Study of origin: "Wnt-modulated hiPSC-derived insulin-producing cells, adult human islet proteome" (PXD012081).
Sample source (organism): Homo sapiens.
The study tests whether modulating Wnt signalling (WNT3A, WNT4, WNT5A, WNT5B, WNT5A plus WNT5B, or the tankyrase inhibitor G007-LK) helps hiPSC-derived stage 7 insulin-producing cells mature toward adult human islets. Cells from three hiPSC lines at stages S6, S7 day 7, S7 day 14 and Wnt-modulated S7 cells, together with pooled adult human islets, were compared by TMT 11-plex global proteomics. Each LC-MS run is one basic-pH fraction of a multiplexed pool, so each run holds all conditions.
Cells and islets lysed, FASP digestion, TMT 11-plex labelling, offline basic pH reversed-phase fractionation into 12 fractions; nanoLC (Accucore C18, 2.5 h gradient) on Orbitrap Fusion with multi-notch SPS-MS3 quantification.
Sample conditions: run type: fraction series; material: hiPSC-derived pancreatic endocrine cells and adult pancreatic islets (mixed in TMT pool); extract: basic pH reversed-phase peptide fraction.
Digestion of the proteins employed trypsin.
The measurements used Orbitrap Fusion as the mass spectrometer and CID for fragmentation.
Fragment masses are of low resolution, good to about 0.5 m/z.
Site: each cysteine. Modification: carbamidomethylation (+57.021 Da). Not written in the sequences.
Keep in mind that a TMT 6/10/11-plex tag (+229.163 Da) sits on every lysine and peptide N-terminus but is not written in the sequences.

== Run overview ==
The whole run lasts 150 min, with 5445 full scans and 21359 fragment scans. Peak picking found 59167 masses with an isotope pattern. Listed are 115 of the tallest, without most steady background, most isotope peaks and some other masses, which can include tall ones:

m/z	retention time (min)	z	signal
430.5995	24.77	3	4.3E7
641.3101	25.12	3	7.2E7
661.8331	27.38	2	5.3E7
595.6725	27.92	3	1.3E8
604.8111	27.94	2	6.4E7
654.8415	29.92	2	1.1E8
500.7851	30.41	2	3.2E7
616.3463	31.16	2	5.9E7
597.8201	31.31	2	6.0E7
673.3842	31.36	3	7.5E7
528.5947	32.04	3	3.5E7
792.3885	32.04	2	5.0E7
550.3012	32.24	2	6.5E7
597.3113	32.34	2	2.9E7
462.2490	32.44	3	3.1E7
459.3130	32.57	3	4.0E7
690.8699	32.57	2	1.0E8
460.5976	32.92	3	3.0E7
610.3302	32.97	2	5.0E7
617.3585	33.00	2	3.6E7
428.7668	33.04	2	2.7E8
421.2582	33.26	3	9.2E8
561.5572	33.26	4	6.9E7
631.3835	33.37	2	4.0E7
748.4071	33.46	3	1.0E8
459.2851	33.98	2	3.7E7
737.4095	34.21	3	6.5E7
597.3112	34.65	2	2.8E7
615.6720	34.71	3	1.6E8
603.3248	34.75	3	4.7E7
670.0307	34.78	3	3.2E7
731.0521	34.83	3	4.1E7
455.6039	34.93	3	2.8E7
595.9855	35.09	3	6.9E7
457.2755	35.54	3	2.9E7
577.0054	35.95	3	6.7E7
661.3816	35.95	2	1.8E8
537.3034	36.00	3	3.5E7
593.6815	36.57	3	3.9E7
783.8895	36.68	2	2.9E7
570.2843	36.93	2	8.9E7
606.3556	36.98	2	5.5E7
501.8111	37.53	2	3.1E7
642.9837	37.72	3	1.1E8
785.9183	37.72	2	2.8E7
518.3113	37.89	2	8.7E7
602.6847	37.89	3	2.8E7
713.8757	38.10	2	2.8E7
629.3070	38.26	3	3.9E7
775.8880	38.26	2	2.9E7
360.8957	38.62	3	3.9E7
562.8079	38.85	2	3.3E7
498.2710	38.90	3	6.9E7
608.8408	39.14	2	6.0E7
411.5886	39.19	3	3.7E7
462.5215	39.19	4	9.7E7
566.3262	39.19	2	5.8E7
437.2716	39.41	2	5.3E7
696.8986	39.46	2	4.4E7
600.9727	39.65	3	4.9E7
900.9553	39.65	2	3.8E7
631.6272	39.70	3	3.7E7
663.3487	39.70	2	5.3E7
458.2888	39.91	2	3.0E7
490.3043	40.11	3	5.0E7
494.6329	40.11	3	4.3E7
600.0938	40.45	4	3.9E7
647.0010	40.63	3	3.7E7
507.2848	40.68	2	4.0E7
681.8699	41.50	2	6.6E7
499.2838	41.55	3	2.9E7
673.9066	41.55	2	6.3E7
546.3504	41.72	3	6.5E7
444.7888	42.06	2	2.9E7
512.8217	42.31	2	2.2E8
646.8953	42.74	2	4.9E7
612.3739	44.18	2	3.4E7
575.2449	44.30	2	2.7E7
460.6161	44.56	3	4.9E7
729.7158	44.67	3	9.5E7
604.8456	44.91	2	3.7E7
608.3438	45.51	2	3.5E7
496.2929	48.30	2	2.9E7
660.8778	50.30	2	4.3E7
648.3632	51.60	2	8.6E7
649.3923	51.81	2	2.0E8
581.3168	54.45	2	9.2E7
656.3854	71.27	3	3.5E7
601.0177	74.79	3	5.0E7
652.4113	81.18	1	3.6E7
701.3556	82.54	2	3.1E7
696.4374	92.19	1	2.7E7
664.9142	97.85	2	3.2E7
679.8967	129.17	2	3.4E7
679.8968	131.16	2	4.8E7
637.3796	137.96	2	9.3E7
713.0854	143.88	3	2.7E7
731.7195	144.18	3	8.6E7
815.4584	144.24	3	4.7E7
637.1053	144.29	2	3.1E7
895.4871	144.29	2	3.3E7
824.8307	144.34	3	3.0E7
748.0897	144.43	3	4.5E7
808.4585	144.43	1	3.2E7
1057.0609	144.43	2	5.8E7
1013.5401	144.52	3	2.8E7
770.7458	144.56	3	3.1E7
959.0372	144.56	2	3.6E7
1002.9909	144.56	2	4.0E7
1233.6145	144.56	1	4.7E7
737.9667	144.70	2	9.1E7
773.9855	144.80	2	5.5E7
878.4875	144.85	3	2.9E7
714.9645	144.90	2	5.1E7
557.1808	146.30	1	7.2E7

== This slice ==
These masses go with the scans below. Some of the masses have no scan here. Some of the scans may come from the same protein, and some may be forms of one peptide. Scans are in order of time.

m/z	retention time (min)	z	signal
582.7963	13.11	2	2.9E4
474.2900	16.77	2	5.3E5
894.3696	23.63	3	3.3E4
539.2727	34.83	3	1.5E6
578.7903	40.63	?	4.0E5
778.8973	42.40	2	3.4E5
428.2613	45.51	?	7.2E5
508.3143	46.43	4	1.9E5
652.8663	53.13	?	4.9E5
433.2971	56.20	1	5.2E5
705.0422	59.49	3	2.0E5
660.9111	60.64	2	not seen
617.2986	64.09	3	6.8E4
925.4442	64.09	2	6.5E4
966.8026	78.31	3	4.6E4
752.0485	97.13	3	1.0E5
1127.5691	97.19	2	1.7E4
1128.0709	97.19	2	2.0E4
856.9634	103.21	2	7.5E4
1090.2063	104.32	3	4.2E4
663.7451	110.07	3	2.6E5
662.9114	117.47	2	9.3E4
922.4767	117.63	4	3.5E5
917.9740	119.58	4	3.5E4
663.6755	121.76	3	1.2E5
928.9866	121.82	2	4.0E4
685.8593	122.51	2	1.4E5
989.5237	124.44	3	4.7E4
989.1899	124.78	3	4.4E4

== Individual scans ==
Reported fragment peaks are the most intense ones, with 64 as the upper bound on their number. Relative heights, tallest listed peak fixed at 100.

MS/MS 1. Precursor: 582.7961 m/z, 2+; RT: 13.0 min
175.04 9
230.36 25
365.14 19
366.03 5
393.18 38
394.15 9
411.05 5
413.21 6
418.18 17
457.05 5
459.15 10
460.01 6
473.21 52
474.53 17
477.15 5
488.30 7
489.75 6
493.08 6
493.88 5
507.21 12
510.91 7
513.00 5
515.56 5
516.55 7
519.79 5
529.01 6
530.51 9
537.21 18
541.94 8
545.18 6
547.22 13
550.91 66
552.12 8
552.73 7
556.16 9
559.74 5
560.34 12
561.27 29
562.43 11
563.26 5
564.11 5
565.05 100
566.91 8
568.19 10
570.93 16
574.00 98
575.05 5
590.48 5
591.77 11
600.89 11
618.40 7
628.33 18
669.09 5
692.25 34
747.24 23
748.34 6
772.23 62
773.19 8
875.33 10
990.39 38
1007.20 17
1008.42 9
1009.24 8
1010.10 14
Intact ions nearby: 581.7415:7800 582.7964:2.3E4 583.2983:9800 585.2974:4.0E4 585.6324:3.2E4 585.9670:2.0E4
Candidate sequences: {"YPQEQDR": "strong, 95%"}
What each peak is: 175.04 [y1+ +R] | 418.18 [y3+ +QD] | 547.22 [y4+ +E] | 772.23 [y6+ +PQ] | 393.18 [b1+ +Y] | 618.40 [b3+ +PQ] | 747.24 [b4+ +E] | 875.33 [b5+ +Q] | 990.39 [b6+ +D] | 365.14 [a1+] | 574.00 [parent-H2O++] | 394.15 [b1+ isotope] | 748.34 [b4+ isotope] | 773.19 [y6+ isotope]

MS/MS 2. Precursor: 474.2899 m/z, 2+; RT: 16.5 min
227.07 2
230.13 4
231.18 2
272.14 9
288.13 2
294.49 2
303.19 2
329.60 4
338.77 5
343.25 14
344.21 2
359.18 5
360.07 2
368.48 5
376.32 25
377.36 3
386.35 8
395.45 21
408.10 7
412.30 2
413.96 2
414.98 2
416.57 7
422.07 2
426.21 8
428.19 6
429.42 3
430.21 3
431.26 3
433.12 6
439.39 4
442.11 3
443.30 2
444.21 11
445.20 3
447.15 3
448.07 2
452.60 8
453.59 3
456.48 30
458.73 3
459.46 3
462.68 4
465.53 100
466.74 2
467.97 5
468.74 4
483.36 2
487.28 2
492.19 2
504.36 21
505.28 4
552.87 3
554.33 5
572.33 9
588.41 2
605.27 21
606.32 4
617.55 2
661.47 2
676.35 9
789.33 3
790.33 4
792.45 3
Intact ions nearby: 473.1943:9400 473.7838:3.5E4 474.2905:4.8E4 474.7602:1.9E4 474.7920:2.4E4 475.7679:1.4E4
Candidate sequences: no confident match

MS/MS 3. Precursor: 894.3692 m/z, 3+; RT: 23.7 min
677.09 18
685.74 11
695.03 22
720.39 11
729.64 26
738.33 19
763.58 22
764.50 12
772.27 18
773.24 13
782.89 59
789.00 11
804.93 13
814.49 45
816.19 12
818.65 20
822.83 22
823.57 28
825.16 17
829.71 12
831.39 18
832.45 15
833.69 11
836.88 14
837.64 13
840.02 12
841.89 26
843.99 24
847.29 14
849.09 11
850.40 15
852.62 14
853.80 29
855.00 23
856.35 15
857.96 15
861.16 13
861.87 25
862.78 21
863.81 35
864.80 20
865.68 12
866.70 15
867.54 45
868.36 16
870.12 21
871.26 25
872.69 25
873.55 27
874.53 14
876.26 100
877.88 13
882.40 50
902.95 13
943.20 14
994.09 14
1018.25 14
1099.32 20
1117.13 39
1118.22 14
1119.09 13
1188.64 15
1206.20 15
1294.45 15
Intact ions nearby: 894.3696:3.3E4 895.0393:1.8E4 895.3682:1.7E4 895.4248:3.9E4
Candidate sequences: {"QHMDSDSSPSSSSTYCNQM[Oxidation]MR": "weak, 55%", "QHMDSDSSPSSSSTYCNQMM[Oxidation]R": "very weak, 35%"}
Localization is not certain.
What each peak is, taking the likeliest candidate: 695.03 [y5+] | 1018.25 [y7+ +YC] | 1206.20 [y9+ +ST] | 782.89 [y13++] | 943.20 [b6+] | 1117.13 [b8+ +SS] | 738.33 [b12++] | 1118.22 [b8+ isotope]

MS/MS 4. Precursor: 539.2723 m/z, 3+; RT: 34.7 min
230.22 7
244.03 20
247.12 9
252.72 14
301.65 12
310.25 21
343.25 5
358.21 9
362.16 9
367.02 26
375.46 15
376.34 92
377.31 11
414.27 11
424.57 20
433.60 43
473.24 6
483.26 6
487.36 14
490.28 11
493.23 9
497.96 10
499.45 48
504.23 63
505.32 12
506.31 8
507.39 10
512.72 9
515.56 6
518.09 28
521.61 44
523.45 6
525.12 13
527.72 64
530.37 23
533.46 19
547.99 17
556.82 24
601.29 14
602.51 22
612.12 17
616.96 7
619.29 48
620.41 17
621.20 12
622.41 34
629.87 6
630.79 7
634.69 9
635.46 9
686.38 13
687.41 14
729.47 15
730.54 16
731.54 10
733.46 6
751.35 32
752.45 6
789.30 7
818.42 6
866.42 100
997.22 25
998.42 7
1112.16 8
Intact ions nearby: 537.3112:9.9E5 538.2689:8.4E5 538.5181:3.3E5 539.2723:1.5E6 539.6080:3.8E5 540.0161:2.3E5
Candidate sequences: {"QYTEDMDQK": "very strong, 99%"}
What each peak is: 504.23 [y2+ +QK] | 252.72 [y2++] | 619.29 [y3+ +D] | 310.25 [y3++] | 497.96 [y6++ +EDM] | 629.87 [y8++ +YT] | 358.21 [b1+ +Q] | 622.41 [b3+ +YT] | 751.35 [b4+ +E] | 866.42 [b5+ +D] | 499.45 [b6++ +M] | 556.82 [b7++ +D] | 487.36 [y2-NH3+] | 601.29 [y3-H2O+] | 490.28 [b6-H2O++] | 493.23 [a2+] | 376.34 [y1+ or b4++] | 433.60 [b5++ or y5++] | 533.46 [parent-H2O+++] | 505.32 [y2+ isotope] | 620.41 [y3+ isotope] | 752.45 [b4+ isotope]

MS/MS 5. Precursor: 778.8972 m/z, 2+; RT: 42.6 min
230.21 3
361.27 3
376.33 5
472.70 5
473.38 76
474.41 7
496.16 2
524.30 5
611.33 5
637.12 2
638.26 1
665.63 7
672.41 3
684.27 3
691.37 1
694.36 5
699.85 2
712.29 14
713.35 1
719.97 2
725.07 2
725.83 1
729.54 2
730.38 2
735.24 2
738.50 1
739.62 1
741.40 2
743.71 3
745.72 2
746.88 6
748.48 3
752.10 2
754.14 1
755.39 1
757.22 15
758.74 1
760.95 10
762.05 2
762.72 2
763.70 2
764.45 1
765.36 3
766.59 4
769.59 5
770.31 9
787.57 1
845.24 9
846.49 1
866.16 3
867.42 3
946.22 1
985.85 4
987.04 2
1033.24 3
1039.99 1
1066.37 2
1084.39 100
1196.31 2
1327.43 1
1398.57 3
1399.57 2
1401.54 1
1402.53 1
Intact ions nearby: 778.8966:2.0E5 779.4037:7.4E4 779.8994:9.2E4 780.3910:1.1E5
Candidate sequences: {"MYSTPCDPK": "very strong, 99%"}
What each peak is: 376.33 [y1+ +K] | 473.38 [y2+ +P] | 748.48 [y4+ +CD] | 361.27 [b1+ +M] | 524.30 [b2+ +Y] | 611.33 [b3+ +S] | 712.29 [b4+ +T] | 1084.39 [b7+ +PCD] | 694.36 [b4-H2O+] | 474.41 [y2+ isotope] | 713.35 [b4+ isotope]

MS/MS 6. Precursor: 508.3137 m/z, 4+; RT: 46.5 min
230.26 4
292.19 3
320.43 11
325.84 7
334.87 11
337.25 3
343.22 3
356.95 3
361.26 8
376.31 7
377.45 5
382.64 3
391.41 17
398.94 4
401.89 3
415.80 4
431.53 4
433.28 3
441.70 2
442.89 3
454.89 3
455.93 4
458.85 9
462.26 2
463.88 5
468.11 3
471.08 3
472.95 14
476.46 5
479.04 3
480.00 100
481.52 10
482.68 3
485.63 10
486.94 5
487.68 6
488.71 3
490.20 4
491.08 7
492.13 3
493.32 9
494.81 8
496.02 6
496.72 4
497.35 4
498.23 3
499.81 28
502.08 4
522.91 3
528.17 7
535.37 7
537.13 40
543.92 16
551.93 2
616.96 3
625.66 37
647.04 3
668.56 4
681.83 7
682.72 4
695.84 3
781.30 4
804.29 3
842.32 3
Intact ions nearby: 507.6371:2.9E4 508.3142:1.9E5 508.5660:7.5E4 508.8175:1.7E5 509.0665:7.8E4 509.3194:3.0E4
Candidate sequences: {"THSLLYQPQKK": "very strong, 99%"}
What each peak is: 376.31 [y1+ +K] | 480.00 [y4++ +PQK] | 543.92 [y5++ +Q] | 625.66 [y6++ +Y] | 334.87 [b4++] | 391.41 [b5++ +L] | 472.95 [b6++ +Y] | 537.13 [b7++ +Q]

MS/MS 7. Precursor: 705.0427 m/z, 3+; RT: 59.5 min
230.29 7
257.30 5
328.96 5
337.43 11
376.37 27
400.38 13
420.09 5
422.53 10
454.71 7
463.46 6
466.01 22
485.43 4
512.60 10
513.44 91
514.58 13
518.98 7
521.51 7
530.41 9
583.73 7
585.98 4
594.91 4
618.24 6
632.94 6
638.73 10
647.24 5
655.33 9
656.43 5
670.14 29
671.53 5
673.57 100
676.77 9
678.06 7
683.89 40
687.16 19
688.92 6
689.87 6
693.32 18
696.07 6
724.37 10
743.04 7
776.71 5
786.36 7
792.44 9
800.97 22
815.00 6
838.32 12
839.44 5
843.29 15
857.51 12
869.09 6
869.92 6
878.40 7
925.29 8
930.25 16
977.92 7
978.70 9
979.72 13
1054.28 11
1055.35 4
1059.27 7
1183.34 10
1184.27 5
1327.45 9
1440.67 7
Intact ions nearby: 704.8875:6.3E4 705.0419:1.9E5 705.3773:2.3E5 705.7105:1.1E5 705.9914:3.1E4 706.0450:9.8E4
Candidate sequences: {"GLLPNNSEESGICHK": "very strong, 99%"}
What each peak is: 376.37 [y1+ +K] | 673.57 [y3+ +CH] | 337.43 [y3++] | 786.36 [y4+ +I] | 843.29 [y5+ +G] | 422.53 [y5++] | 930.25 [y6+ +S] | 466.01 [y6++] | 530.41 [y7++ +E] | 594.91 [y8++ +E] | 638.73 [y9++ +S] | 857.51 [y13++] | 400.38 [b2+ +GL] | 724.37 [b5+ +LPN] | 838.32 [b6+ +N] | 925.29 [b7+ +S] | 463.46 [b7++] | 1054.28 [b8+ +E] | 1183.34 [b9+ +E] | 1327.45 [b11+ +SG] | 1440.67 [b12+ +I] | 485.43 [a3+] | 513.44 [y2+ or b3+] | 655.33 [y3-H2O+ or b11-H2O++] | 800.97 [y12++ or b13++] | 839.44 [b6+ isotope] | 1055.35 [b8+ isotope] | 1184.27 [b9+ isotope]

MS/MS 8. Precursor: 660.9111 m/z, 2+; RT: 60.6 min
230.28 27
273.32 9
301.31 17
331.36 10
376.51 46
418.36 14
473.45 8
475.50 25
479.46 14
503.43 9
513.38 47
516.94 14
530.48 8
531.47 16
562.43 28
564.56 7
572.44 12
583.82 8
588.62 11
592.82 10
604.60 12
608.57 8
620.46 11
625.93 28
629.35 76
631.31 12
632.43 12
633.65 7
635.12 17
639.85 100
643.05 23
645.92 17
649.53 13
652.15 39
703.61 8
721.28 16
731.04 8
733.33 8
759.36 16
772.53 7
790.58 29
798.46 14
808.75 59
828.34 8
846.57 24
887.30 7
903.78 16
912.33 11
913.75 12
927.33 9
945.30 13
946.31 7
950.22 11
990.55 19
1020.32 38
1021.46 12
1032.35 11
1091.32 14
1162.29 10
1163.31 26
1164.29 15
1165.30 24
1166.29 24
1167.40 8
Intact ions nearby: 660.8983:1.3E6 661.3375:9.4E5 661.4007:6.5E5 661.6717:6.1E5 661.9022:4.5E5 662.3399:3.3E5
Candidate sequences: {"TSIEVSVK": "very strong, 98%"}
What each peak is: 376.51 [y1+ +K] | 475.50 [y2+ +V] | 562.43 [y3+ +S] | 790.58 [y5+ +EV] | 903.78 [y6+ +I] | 990.55 [y7+ +S] | 331.36 [b1+ +T] | 418.36 [b2+ +S] | 531.47 [b3+ +I] | 759.36 [b5+ +EV] | 846.57 [b6+ +S] | 772.53 [y5-H2O+] | 513.38 [b3-H2O+] | 503.43 [a3+] | 652.15 [parent-H2O++]

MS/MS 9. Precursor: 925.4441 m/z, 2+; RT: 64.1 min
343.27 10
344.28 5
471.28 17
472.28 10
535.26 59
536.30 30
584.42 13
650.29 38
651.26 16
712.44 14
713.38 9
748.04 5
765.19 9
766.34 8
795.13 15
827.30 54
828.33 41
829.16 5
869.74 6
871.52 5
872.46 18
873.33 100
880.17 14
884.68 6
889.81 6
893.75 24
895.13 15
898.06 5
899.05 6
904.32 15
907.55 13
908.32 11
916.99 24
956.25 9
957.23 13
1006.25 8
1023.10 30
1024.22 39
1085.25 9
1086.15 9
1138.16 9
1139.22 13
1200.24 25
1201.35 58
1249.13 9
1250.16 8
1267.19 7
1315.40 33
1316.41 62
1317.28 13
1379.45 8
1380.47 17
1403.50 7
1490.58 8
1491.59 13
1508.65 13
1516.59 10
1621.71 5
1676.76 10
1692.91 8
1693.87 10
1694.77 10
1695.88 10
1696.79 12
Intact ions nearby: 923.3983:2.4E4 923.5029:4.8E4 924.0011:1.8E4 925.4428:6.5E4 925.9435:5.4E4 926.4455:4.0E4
Candidate sequences: {"LQLQDEEDDSLCR": "very strong, 99%"}
What each peak is: 535.26 [y4+] | 650.29 [y5+ +D] | 765.19 [y6+ +D] | 1023.10 [y8+ +EE] | 1138.16 [y9+ +D] | 1379.45 [y11+ +LQ] | 343.27 [b1+ +L] | 471.28 [b2+ +Q] | 584.42 [b3+ +L] | 712.44 [b4+ +Q] | 827.30 [b5+ +D] | 956.25 [b6+ +E] | 1085.25 [b7+ +E] | 1315.40 [b9+ +DD] | 748.04 [y6-NH3+] | 1006.25 [y8-NH3+] | 1490.58 [y12-NH3+] | 651.26 [y5+ isotope] | 713.38 [b4+ isotope]

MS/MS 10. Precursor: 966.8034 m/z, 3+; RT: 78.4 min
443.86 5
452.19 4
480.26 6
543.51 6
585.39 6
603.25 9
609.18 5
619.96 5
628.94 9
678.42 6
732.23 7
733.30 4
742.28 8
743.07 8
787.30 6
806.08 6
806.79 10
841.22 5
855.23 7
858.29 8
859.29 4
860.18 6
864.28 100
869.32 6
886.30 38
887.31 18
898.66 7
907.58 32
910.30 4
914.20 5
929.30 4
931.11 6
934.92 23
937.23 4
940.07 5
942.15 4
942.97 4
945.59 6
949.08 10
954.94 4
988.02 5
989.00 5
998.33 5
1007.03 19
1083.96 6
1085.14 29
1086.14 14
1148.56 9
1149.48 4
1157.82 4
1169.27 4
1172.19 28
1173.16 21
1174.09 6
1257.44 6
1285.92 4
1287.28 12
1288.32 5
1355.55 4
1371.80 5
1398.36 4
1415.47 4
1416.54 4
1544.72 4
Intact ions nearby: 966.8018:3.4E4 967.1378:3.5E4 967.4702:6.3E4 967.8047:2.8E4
Candidate sequences: {"RCQLVPWSVQQDSPGAQEGCGPGR": "very strong, 99%"}
What each peak is: 603.25 [y6+] | 732.23 [y7+ +E] | 860.18 [y8+ +Q] | 931.11 [y9+ +A] | 1085.14 [y11+ +PG] | 1172.19 [y12+ +S] | 1287.28 [y13+ +D] | 1415.47 [y14+ +Q] | 1007.03 [y19++] | 787.30 [b4+] | 886.30 [b5+ +V] | 628.94 [b8++ +PWS] | 1355.55 [b9+ +V] | 742.28 [b10++ +Q] | 806.79 [b11++ +Q] | 864.28 [b12++ +D] | 907.58 [b13++ +S] | 1083.96 [b17++] | 1148.56 [b18++ +E] | 914.20 [y9-NH3+] | 949.08 [y18-H2O++] | 869.32 [b5-NH3+] | 858.29 [a5+] | 733.30 [y7+ isotope] | 887.31 [b5+ isotope] | 1086.14 [y11+ isotope] | 1173.16 [y12+ isotope] | 1288.32 [y13+ isotope] | 1416.54 [y14+ isotope]

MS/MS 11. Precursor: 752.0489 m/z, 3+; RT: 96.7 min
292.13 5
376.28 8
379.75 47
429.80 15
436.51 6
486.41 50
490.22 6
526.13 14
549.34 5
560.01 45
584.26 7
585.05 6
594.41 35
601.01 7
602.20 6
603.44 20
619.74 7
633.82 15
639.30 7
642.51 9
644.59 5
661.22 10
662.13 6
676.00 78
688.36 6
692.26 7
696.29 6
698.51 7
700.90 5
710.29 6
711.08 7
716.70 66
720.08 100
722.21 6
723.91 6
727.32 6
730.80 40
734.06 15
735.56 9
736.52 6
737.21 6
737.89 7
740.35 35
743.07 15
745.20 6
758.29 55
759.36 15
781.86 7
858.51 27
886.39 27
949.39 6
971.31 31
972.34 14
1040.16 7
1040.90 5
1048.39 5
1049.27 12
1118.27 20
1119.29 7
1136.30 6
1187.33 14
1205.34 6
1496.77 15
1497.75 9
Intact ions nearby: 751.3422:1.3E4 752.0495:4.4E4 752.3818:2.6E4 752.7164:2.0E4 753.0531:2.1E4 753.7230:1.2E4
Candidate sequences: {"EGSQNLLFSYQPPQSSSR": "very strong, 99%"}
What each peak is: 661.22 [y6+] | 758.29 [y7+ +P] | 379.75 [y7++] | 886.39 [y8+ +Q] | 1049.27 [y9+ +Y] | 1136.30 [y10+ +S] | 642.51 [y11++ +F] | 745.20 [b5+] | 858.51 [b6+ +L] | 429.80 [b6++] | 971.31 [b7+ +L] | 486.41 [b7++] | 603.44 [b9++ +FS] | 1496.77 [b11+ +YQ] | 727.32 [b5-H2O+] | 594.41 [b9-H2O++] | 676.00 [b10-H2O++] | 560.01 [b8++ or y10-H2O++] | 662.13 [y6+ isotope] | 759.36 [y7+ isotope] | 972.34 [b7+ isotope] | 1497.75 [b11+ isotope]

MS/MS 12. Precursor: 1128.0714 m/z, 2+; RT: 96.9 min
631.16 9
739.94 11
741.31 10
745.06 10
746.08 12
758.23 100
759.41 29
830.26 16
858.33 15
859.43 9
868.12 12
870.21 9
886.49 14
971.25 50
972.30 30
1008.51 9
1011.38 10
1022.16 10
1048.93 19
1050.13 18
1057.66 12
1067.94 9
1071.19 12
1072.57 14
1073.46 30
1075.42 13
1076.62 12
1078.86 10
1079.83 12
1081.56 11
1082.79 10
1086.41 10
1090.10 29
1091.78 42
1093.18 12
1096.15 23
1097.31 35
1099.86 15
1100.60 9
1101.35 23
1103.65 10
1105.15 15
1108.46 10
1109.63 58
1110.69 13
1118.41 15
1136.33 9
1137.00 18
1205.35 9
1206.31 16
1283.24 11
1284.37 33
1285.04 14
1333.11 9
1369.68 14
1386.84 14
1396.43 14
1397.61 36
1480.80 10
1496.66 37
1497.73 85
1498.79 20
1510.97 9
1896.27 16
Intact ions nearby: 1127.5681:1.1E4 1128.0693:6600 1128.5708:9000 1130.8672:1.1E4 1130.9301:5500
Candidate sequences: {"EGSQNLLFSYQPPQSSSR isolated at M+1": "very strong, 98%"}
What each peak is: 758.23 [y7+] | 886.49 [y8+ +Q] | 1136.33 [y10+ +SY] | 1396.43 [y12+ +LF] | 631.16 [b4+] | 745.06 [b5+ +N] | 858.33 [b6+ +L] | 971.25 [b7+ +L] | 1205.35 [b9+ +FS] | 1496.66 [b11+ +YQ] | 741.31 [y7-NH3+] | 1100.60 [b8-H2O+] | 1101.35 [b8-NH3+] | 830.26 [a6+] | 759.41 [y7+ isotope] | 859.43 [b6+ isotope] | 972.30 [b7+ isotope]

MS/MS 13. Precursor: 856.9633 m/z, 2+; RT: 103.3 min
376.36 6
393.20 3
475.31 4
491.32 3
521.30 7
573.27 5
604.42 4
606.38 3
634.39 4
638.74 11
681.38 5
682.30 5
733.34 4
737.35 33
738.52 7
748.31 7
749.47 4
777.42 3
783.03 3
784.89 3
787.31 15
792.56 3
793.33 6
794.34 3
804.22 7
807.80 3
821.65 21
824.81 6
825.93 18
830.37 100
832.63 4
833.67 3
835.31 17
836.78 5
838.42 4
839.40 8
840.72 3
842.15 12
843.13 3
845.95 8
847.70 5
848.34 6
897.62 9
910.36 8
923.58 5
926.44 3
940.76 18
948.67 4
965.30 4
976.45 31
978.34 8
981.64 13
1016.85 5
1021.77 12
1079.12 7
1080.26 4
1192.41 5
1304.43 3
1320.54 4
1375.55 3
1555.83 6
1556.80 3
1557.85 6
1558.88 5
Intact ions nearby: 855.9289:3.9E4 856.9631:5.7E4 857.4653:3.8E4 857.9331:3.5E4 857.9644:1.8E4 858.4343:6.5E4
Candidate sequences: {"YQINIDGTVAAYR": "very strong, 99%"}
What each peak is: 737.35 [y7+] | 1320.54 [y12+] | 393.20 [b1+ +Y] | 521.30 [b2+ +Q] | 634.39 [b3+ +I] | 748.31 [b4+ +N] | 976.45 [b6+ +ID] | 1375.55 [b11+] | 835.31 [y8-NH3+] | 606.38 [a3+] | 738.52 [y7+ isotope] | 749.47 [b4+ isotope]

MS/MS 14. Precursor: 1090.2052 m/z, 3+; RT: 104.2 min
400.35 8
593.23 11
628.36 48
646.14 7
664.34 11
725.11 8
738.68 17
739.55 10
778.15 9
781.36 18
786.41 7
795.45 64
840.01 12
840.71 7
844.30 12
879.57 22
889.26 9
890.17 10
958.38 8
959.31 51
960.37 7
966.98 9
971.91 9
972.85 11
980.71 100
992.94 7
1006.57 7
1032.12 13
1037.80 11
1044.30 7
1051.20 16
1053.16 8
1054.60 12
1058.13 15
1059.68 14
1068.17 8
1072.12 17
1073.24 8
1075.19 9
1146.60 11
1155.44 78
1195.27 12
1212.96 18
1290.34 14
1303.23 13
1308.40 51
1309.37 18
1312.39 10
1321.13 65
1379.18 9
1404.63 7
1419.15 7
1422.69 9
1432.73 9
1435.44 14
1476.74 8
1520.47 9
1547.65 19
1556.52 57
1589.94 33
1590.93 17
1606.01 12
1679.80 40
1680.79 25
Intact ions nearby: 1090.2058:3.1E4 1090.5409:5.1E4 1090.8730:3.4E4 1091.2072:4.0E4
Candidate sequences: {"GLLDSEDCKLPCNPCATTNACGK": "very strong, 99%"}
What each peak is: 593.23 [y3+ +CGK] | 664.34 [y4+ +A] | 879.57 [y6+ +TN] | 980.71 [y7+ +T] | 1308.40 [y10+ +PCA] | 1422.69 [y11+ +N] | 1679.80 [y13+ +PC] | 840.71 [y13++] | 1155.44 [y16++ +CKL] | 1212.96 [y17++ +D] | 1321.13 [y19++ +SE] | 1435.44 [y21++ +LD] | 400.35 [b2+ +GL] | 628.36 [b4+ +LD] | 959.31 [b7+ +SED] | 1476.74 [b9+ +CK] | 1589.94 [b10+ +L] | 795.45 [b10++] | 1303.23 [b19++] | 1419.15 [b21++ +AC] | 1404.63 [y11-H2O+] | 1146.60 [y16-H2O++] | 971.91 [b13-H2O++] | 844.30 [b11++ or b6+] | 960.37 [b7+ isotope] | 1309.37 [y10+ isotope] | 1590.93 [b10+ isotope] | 1680.79 [y13+ isotope]

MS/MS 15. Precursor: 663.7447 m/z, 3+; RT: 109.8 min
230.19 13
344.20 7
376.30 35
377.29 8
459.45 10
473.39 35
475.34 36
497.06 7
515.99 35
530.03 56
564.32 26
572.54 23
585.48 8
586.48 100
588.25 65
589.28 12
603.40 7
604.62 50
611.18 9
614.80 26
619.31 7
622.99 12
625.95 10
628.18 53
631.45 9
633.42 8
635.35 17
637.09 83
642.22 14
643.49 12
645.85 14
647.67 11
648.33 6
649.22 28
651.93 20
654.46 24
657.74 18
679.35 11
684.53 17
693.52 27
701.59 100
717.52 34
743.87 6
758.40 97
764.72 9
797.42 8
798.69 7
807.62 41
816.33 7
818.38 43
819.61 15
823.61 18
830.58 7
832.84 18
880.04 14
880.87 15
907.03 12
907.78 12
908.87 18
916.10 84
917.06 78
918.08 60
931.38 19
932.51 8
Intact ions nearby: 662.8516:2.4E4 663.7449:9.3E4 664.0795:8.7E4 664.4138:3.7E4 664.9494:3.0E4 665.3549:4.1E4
Candidate sequences: {"NEDKILTIEVK": "very strong, 99%"}
What each peak is: 376.30 [y1+ +K] | 475.34 [y2+ +V] | 604.62 [y3+ +E] | 717.52 [y4+ +I] | 818.38 [y5+ +T] | 701.59 [y8++ +KIL] | 823.61 [y10++ +ED] | 344.20 [b1+ +N] | 588.25 [b3+ +ED] | 530.03 [b5++ +KI] | 586.48 [b6++ +L] | 637.09 [b7++ +T] | 693.52 [b8++ +I] | 758.40 [b9++ +E] | 807.62 [b10++ +V] | 684.53 [b8-H2O++] | 798.69 [b10-H2O++] | 473.39 [b2+ or b4++] | 377.29 [y1+ isotope] | 589.28 [b3+ isotope]

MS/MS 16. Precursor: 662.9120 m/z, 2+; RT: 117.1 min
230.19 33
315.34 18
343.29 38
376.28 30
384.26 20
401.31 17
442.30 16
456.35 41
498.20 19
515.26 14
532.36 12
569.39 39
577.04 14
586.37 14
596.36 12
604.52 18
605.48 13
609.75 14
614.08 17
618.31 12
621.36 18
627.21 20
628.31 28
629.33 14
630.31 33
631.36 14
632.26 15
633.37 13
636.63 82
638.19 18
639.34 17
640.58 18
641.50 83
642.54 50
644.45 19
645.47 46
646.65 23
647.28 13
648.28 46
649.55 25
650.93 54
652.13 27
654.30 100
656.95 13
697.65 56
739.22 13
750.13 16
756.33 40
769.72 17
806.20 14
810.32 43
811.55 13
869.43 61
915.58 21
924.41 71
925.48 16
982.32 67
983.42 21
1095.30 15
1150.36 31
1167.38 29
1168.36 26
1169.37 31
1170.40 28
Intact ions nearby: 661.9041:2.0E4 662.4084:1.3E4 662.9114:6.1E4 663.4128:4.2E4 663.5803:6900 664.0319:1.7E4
Candidate sequences: {"LLLQINPER": "very strong, 99%"}
What each peak is: 401.31 [y3+ +PER] | 515.26 [y4+ +N] | 628.31 [y5+ +I] | 756.33 [y6+ +Q] | 869.43 [y7+ +L] | 982.32 [y8+ +L] | 343.29 [b1+ +L] | 456.35 [b2+ +L] | 569.39 [b3+ +L] | 697.65 [b4+ +Q] | 810.32 [b5+ +I] | 924.41 [b6+ +N] | 498.20 [y4-NH3+] | 315.34 [a1+] | 654.30 [parent-H2O++] | 629.33 [y5+ isotope] | 925.48 [b6+ isotope] | 983.42 [y8+ isotope]

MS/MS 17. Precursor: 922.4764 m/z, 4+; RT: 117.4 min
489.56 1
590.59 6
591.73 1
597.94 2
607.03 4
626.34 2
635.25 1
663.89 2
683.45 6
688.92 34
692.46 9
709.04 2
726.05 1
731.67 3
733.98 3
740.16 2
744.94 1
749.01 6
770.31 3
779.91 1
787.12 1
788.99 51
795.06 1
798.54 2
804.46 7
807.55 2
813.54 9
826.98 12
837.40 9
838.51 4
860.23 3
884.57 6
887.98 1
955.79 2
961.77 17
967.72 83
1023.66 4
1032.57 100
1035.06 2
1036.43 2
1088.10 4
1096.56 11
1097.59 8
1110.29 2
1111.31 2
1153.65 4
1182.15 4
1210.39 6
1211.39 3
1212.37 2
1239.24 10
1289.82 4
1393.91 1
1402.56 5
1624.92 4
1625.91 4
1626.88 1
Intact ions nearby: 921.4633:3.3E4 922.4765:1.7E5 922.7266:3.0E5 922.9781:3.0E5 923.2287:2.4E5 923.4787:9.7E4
Candidate sequences: {"TASTPTPPQTGGGLEPQANGETPQ[Deamidated]VAVIVRPDDR": "very weak, 35%"}
What each peak is: 683.45 [y12++] | 733.98 [y13++ +T] | 798.54 [y14++ +E] | 826.98 [y15++ +G] | 1096.56 [y20++] | 731.67 [y20+++] | 1624.92 [b15+] | 770.31 [b6-H2O+] | 1625.91 [b15+ isotope]

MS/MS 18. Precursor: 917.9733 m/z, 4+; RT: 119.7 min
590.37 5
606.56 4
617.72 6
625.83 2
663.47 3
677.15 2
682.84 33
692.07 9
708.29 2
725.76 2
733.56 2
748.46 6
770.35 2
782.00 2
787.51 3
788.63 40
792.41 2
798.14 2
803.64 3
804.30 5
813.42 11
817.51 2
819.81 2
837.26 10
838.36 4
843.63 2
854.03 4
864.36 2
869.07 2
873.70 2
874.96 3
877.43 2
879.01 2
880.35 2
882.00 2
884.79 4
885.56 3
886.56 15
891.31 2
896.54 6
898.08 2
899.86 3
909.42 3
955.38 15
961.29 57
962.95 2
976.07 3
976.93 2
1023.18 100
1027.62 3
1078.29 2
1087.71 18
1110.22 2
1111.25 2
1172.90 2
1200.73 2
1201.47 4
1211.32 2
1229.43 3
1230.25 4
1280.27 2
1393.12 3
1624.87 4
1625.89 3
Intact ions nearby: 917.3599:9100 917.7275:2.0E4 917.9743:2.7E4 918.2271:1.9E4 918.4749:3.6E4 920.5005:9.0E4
Candidate sequences: {"TASTPTPPQTGGGLEPQAN[Ammonia-loss]GETPQVAVIVRPDDR": "very weak, 35%"}
What each peak is: 798.14 [y14++] | 874.96 [y16++ +N[Ammonia-loss]G] | 1023.18 [y19++ +PQA] | 1087.71 [y20++ +E] | 1280.27 [y25++] | 590.37 [b4+] | 788.63 [b6+ +PT] | 692.07 [b13++] | 1624.87 [b15+ +LE] | 813.42 [b15++] | 955.38 [y28-H2O+++] | 682.84 [y12++ or y19+++] | 961.29 [b18++ or y28+++] | 1625.89 [b15+ isotope]

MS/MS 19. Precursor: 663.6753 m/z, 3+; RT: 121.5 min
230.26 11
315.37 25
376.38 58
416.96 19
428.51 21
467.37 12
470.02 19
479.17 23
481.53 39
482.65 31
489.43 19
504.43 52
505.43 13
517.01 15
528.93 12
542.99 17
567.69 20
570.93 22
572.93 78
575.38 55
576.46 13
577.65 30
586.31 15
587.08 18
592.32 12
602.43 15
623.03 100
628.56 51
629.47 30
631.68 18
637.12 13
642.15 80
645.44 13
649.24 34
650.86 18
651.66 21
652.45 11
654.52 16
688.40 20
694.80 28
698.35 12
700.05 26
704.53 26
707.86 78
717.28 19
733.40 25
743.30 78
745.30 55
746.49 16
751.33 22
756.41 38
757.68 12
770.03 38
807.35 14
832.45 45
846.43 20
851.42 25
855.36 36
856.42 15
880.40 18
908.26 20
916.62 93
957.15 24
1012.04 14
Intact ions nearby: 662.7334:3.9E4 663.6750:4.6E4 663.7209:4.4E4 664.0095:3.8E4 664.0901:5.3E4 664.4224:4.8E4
Candidate sequences: {"GLRFEEAPDYMYLR": "very strong, 99%"}
What each peak is: 745.30 [y5+] | 479.17 [y7++ +PD] | 717.28 [y11++] | 832.45 [b5+] | 416.96 [b5++] | 481.53 [b6++ +E] | 517.01 [b7++ +A] | 623.03 [b9++ +PD] | 704.53 [b10++ +Y] | 770.03 [b11++ +M] | 851.42 [b12++ +Y] | 908.26 [b13++ +L] | 746.49 [y5+ isotope]

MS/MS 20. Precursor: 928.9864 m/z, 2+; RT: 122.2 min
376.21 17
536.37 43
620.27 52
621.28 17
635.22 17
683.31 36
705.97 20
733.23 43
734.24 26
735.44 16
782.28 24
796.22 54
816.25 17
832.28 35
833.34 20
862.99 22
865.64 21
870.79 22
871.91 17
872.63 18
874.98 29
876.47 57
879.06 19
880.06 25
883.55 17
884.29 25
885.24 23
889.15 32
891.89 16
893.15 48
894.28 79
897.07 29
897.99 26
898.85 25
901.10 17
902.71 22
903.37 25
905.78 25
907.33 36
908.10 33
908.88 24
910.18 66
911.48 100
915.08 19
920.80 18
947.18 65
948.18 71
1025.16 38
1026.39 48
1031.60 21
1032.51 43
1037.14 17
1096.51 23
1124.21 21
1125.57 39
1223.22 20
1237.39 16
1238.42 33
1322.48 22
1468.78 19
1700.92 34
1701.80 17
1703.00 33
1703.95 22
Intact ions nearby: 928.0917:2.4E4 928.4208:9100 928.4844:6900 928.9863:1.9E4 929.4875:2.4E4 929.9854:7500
Candidate sequences: {"CTEIVDQFVCK": "very strong, 99%"}
What each peak is: 376.21 [y1+ +K] | 536.37 [y2+ +C] | 635.22 [y3+ +V] | 782.28 [y4+ +F] | 910.18 [y5+ +Q] | 1025.16 [y6+ +D] | 1124.21 [y7+ +V] | 1237.39 [y8+ +I] | 620.27 [b3+ +CTE] | 733.23 [b4+ +I] | 832.28 [b5+ +V] | 947.18 [b6+ +D] | 621.28 [b3+ isotope] | 734.24 [b4+ isotope] | 833.34 [b5+ isotope]

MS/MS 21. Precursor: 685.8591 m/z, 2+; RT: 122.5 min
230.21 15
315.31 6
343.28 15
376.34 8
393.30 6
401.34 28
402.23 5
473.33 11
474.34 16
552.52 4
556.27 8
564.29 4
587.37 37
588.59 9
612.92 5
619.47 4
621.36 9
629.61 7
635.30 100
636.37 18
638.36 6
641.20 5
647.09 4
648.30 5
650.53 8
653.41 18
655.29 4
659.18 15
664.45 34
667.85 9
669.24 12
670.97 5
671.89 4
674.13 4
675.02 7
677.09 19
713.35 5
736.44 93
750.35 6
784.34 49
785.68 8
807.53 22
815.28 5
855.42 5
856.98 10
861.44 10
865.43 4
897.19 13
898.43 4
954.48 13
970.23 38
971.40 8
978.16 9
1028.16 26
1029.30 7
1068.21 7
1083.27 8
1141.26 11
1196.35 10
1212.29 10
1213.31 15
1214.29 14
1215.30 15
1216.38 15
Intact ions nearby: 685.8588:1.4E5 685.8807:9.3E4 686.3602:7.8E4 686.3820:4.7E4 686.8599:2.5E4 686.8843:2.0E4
Candidate sequences: {"LMFDAFNQR": "very strong, 99%"}
What each peak is: 564.29 [y4+] | 635.30 [y5+ +A] | 750.35 [y6+ +D] | 343.28 [b1+ +L] | 474.34 [b2+ +M] | 621.36 [b3+ +F] | 736.44 [b4+ +D] | 807.53 [b5+ +A] | 954.48 [b6+ +F] | 315.31 [a1+] | 677.09 [parent-H2O++] | 636.37 [y5+ isotope]

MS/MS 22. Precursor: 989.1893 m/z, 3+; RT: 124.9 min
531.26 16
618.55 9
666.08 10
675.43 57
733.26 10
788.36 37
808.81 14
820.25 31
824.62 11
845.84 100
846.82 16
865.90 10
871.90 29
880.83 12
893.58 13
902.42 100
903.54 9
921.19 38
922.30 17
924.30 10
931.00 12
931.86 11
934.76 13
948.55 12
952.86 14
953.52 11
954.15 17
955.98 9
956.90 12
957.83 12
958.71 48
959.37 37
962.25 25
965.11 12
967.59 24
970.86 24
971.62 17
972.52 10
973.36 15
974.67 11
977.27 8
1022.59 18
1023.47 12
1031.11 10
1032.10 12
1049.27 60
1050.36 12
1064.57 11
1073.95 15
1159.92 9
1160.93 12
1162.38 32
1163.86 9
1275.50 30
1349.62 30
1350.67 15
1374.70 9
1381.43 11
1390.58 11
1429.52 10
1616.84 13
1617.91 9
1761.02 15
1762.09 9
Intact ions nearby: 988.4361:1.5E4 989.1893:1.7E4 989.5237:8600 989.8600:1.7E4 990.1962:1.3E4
Candidate sequences: {"KMLSETSNPEDLIQTSSTEQLR": "strong, 90%"}
What each peak is: 733.26 [y6+] | 820.25 [y7+ +S] | 921.19 [y8+ +T] | 1049.27 [y9+ +Q] | 1162.38 [y10+ +I] | 1390.58 [y12+ +DL] | 808.81 [y14++ +PE] | 865.90 [y15++ +N] | 1349.62 [b8+] | 675.43 [b8++] | 788.36 [b10++ +PE] | 845.84 [b11++ +D] | 902.42 [b12++ +L] | 958.71 [b13++ +I] | 1073.95 [b15++ +QT] | 1160.93 [b17++ +SS] | 1064.57 [b15-H2O++] | 1275.50 [y11+ or b19++] | 922.30 [y8+ isotope] | 1050.36 [y9+ isotope] | 1350.67 [b8+ isotope]

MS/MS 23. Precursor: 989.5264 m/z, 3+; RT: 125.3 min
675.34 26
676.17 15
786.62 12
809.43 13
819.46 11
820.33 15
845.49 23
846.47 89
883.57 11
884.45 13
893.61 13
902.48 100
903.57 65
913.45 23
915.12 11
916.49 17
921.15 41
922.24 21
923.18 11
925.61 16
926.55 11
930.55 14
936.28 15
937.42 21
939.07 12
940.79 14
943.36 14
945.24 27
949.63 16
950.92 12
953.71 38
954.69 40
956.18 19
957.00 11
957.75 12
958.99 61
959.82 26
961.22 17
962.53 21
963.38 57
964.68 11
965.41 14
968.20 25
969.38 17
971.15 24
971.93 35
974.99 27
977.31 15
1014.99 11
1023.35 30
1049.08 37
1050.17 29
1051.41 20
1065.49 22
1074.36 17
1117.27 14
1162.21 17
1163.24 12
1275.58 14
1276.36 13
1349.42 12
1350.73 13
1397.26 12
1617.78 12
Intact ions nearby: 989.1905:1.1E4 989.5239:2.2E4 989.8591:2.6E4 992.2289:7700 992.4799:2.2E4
Candidate sequences: {"KMLSETSNPEDLIQTSSTEQLR isolated at M+1": "moderate, 75%"}
What each peak is: 820.33 [y7+] | 921.15 [y8+ +T] | 675.34 [b8++] | 902.48 [b12++] | 958.99 [b13++ +I] | 1023.35 [b14++ +Q] | 1117.27 [b16++ +TS] | 1275.58 [y11+ or b19++] | 922.24 [y8+ isotope]

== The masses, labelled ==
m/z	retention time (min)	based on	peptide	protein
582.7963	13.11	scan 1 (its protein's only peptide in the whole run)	YPQEQDR	SLC50A1 (rests on one peptide)
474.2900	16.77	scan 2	unknown	-
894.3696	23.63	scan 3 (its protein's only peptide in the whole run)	QHMDSDSSPSSSSTYCNQM[Oxidation]MR (site uncertain)	RNASE1 (rests on one peptide)
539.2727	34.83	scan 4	QYTEDMDQK	MIOS
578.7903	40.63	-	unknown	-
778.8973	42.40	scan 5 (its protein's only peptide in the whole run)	MYSTPCDPK	PARP9 (rests on one peptide)
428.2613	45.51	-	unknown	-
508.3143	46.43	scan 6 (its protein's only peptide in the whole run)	THSLLYQPQKK	ADGRL2 (rests on one peptide)
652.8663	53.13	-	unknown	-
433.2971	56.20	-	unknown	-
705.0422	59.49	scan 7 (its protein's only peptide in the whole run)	GLLPNNSEESGICHK	XPR1 (rests on one peptide)
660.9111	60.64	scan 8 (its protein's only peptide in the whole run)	TSIEVSVK	POU3F2 (or a close relative) (rests on one peptide)
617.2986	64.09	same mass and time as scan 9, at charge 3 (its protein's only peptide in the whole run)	LQLQDEEDDSLCR	RNF34 (rests on one peptide)
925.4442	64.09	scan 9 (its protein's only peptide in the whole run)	LQLQDEEDDSLCR	RNF34 (rests on one peptide)
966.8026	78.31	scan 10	RCQLVPWSVQQDSPGAQEGCGPGR	THSD7A
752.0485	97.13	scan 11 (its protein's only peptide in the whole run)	EGSQNLLFSYQPPQSSSR	ROBO1 (rests on one peptide)
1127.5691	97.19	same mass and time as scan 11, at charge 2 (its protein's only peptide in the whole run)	EGSQNLLFSYQPPQSSSR	ROBO1 (rests on one peptide)
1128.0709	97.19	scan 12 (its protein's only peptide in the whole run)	EGSQNLLFSYQPPQSSSR isolated at M+1	ROBO1 (rests on one peptide)
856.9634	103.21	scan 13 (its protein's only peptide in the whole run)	YQINIDGTVAAYR	POGLUT2 (rests on one peptide)
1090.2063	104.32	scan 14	GLLDSEDCKLPCNPCATTNACGK	-
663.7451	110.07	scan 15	NEDKILTIEVK	DNAJB1
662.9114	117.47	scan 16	LLLQINPER	HTT
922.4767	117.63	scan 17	TASTPTPPQTGGGLEPQANGETPQ[Deamidated]VAVIVRPDDR (only a guess)	EIF4G1, if the peptide is right
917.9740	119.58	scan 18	TASTPTPPQTGGGLEPQAN[Ammonia-loss]GETPQVAVIVRPDDR (only a guess)	EIF4G1, if the peptide is right
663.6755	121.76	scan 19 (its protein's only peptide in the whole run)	GLRFEEAPDYMYLR	CSNK1A1 (rests on one peptide)
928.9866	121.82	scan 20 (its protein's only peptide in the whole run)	CTEIVDQFVCK	WNT5A (rests on one peptide)
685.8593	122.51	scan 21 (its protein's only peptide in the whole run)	LMFDAFNQR	PHAF1 (rests on one peptide)
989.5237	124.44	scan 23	KMLSETSNPEDLIQTSSTEQLR isolated at M+1 (uncertain)	BIRC6, if the peptide is right
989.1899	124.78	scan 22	KMLSETSNPEDLIQTSSTEQLR	BIRC6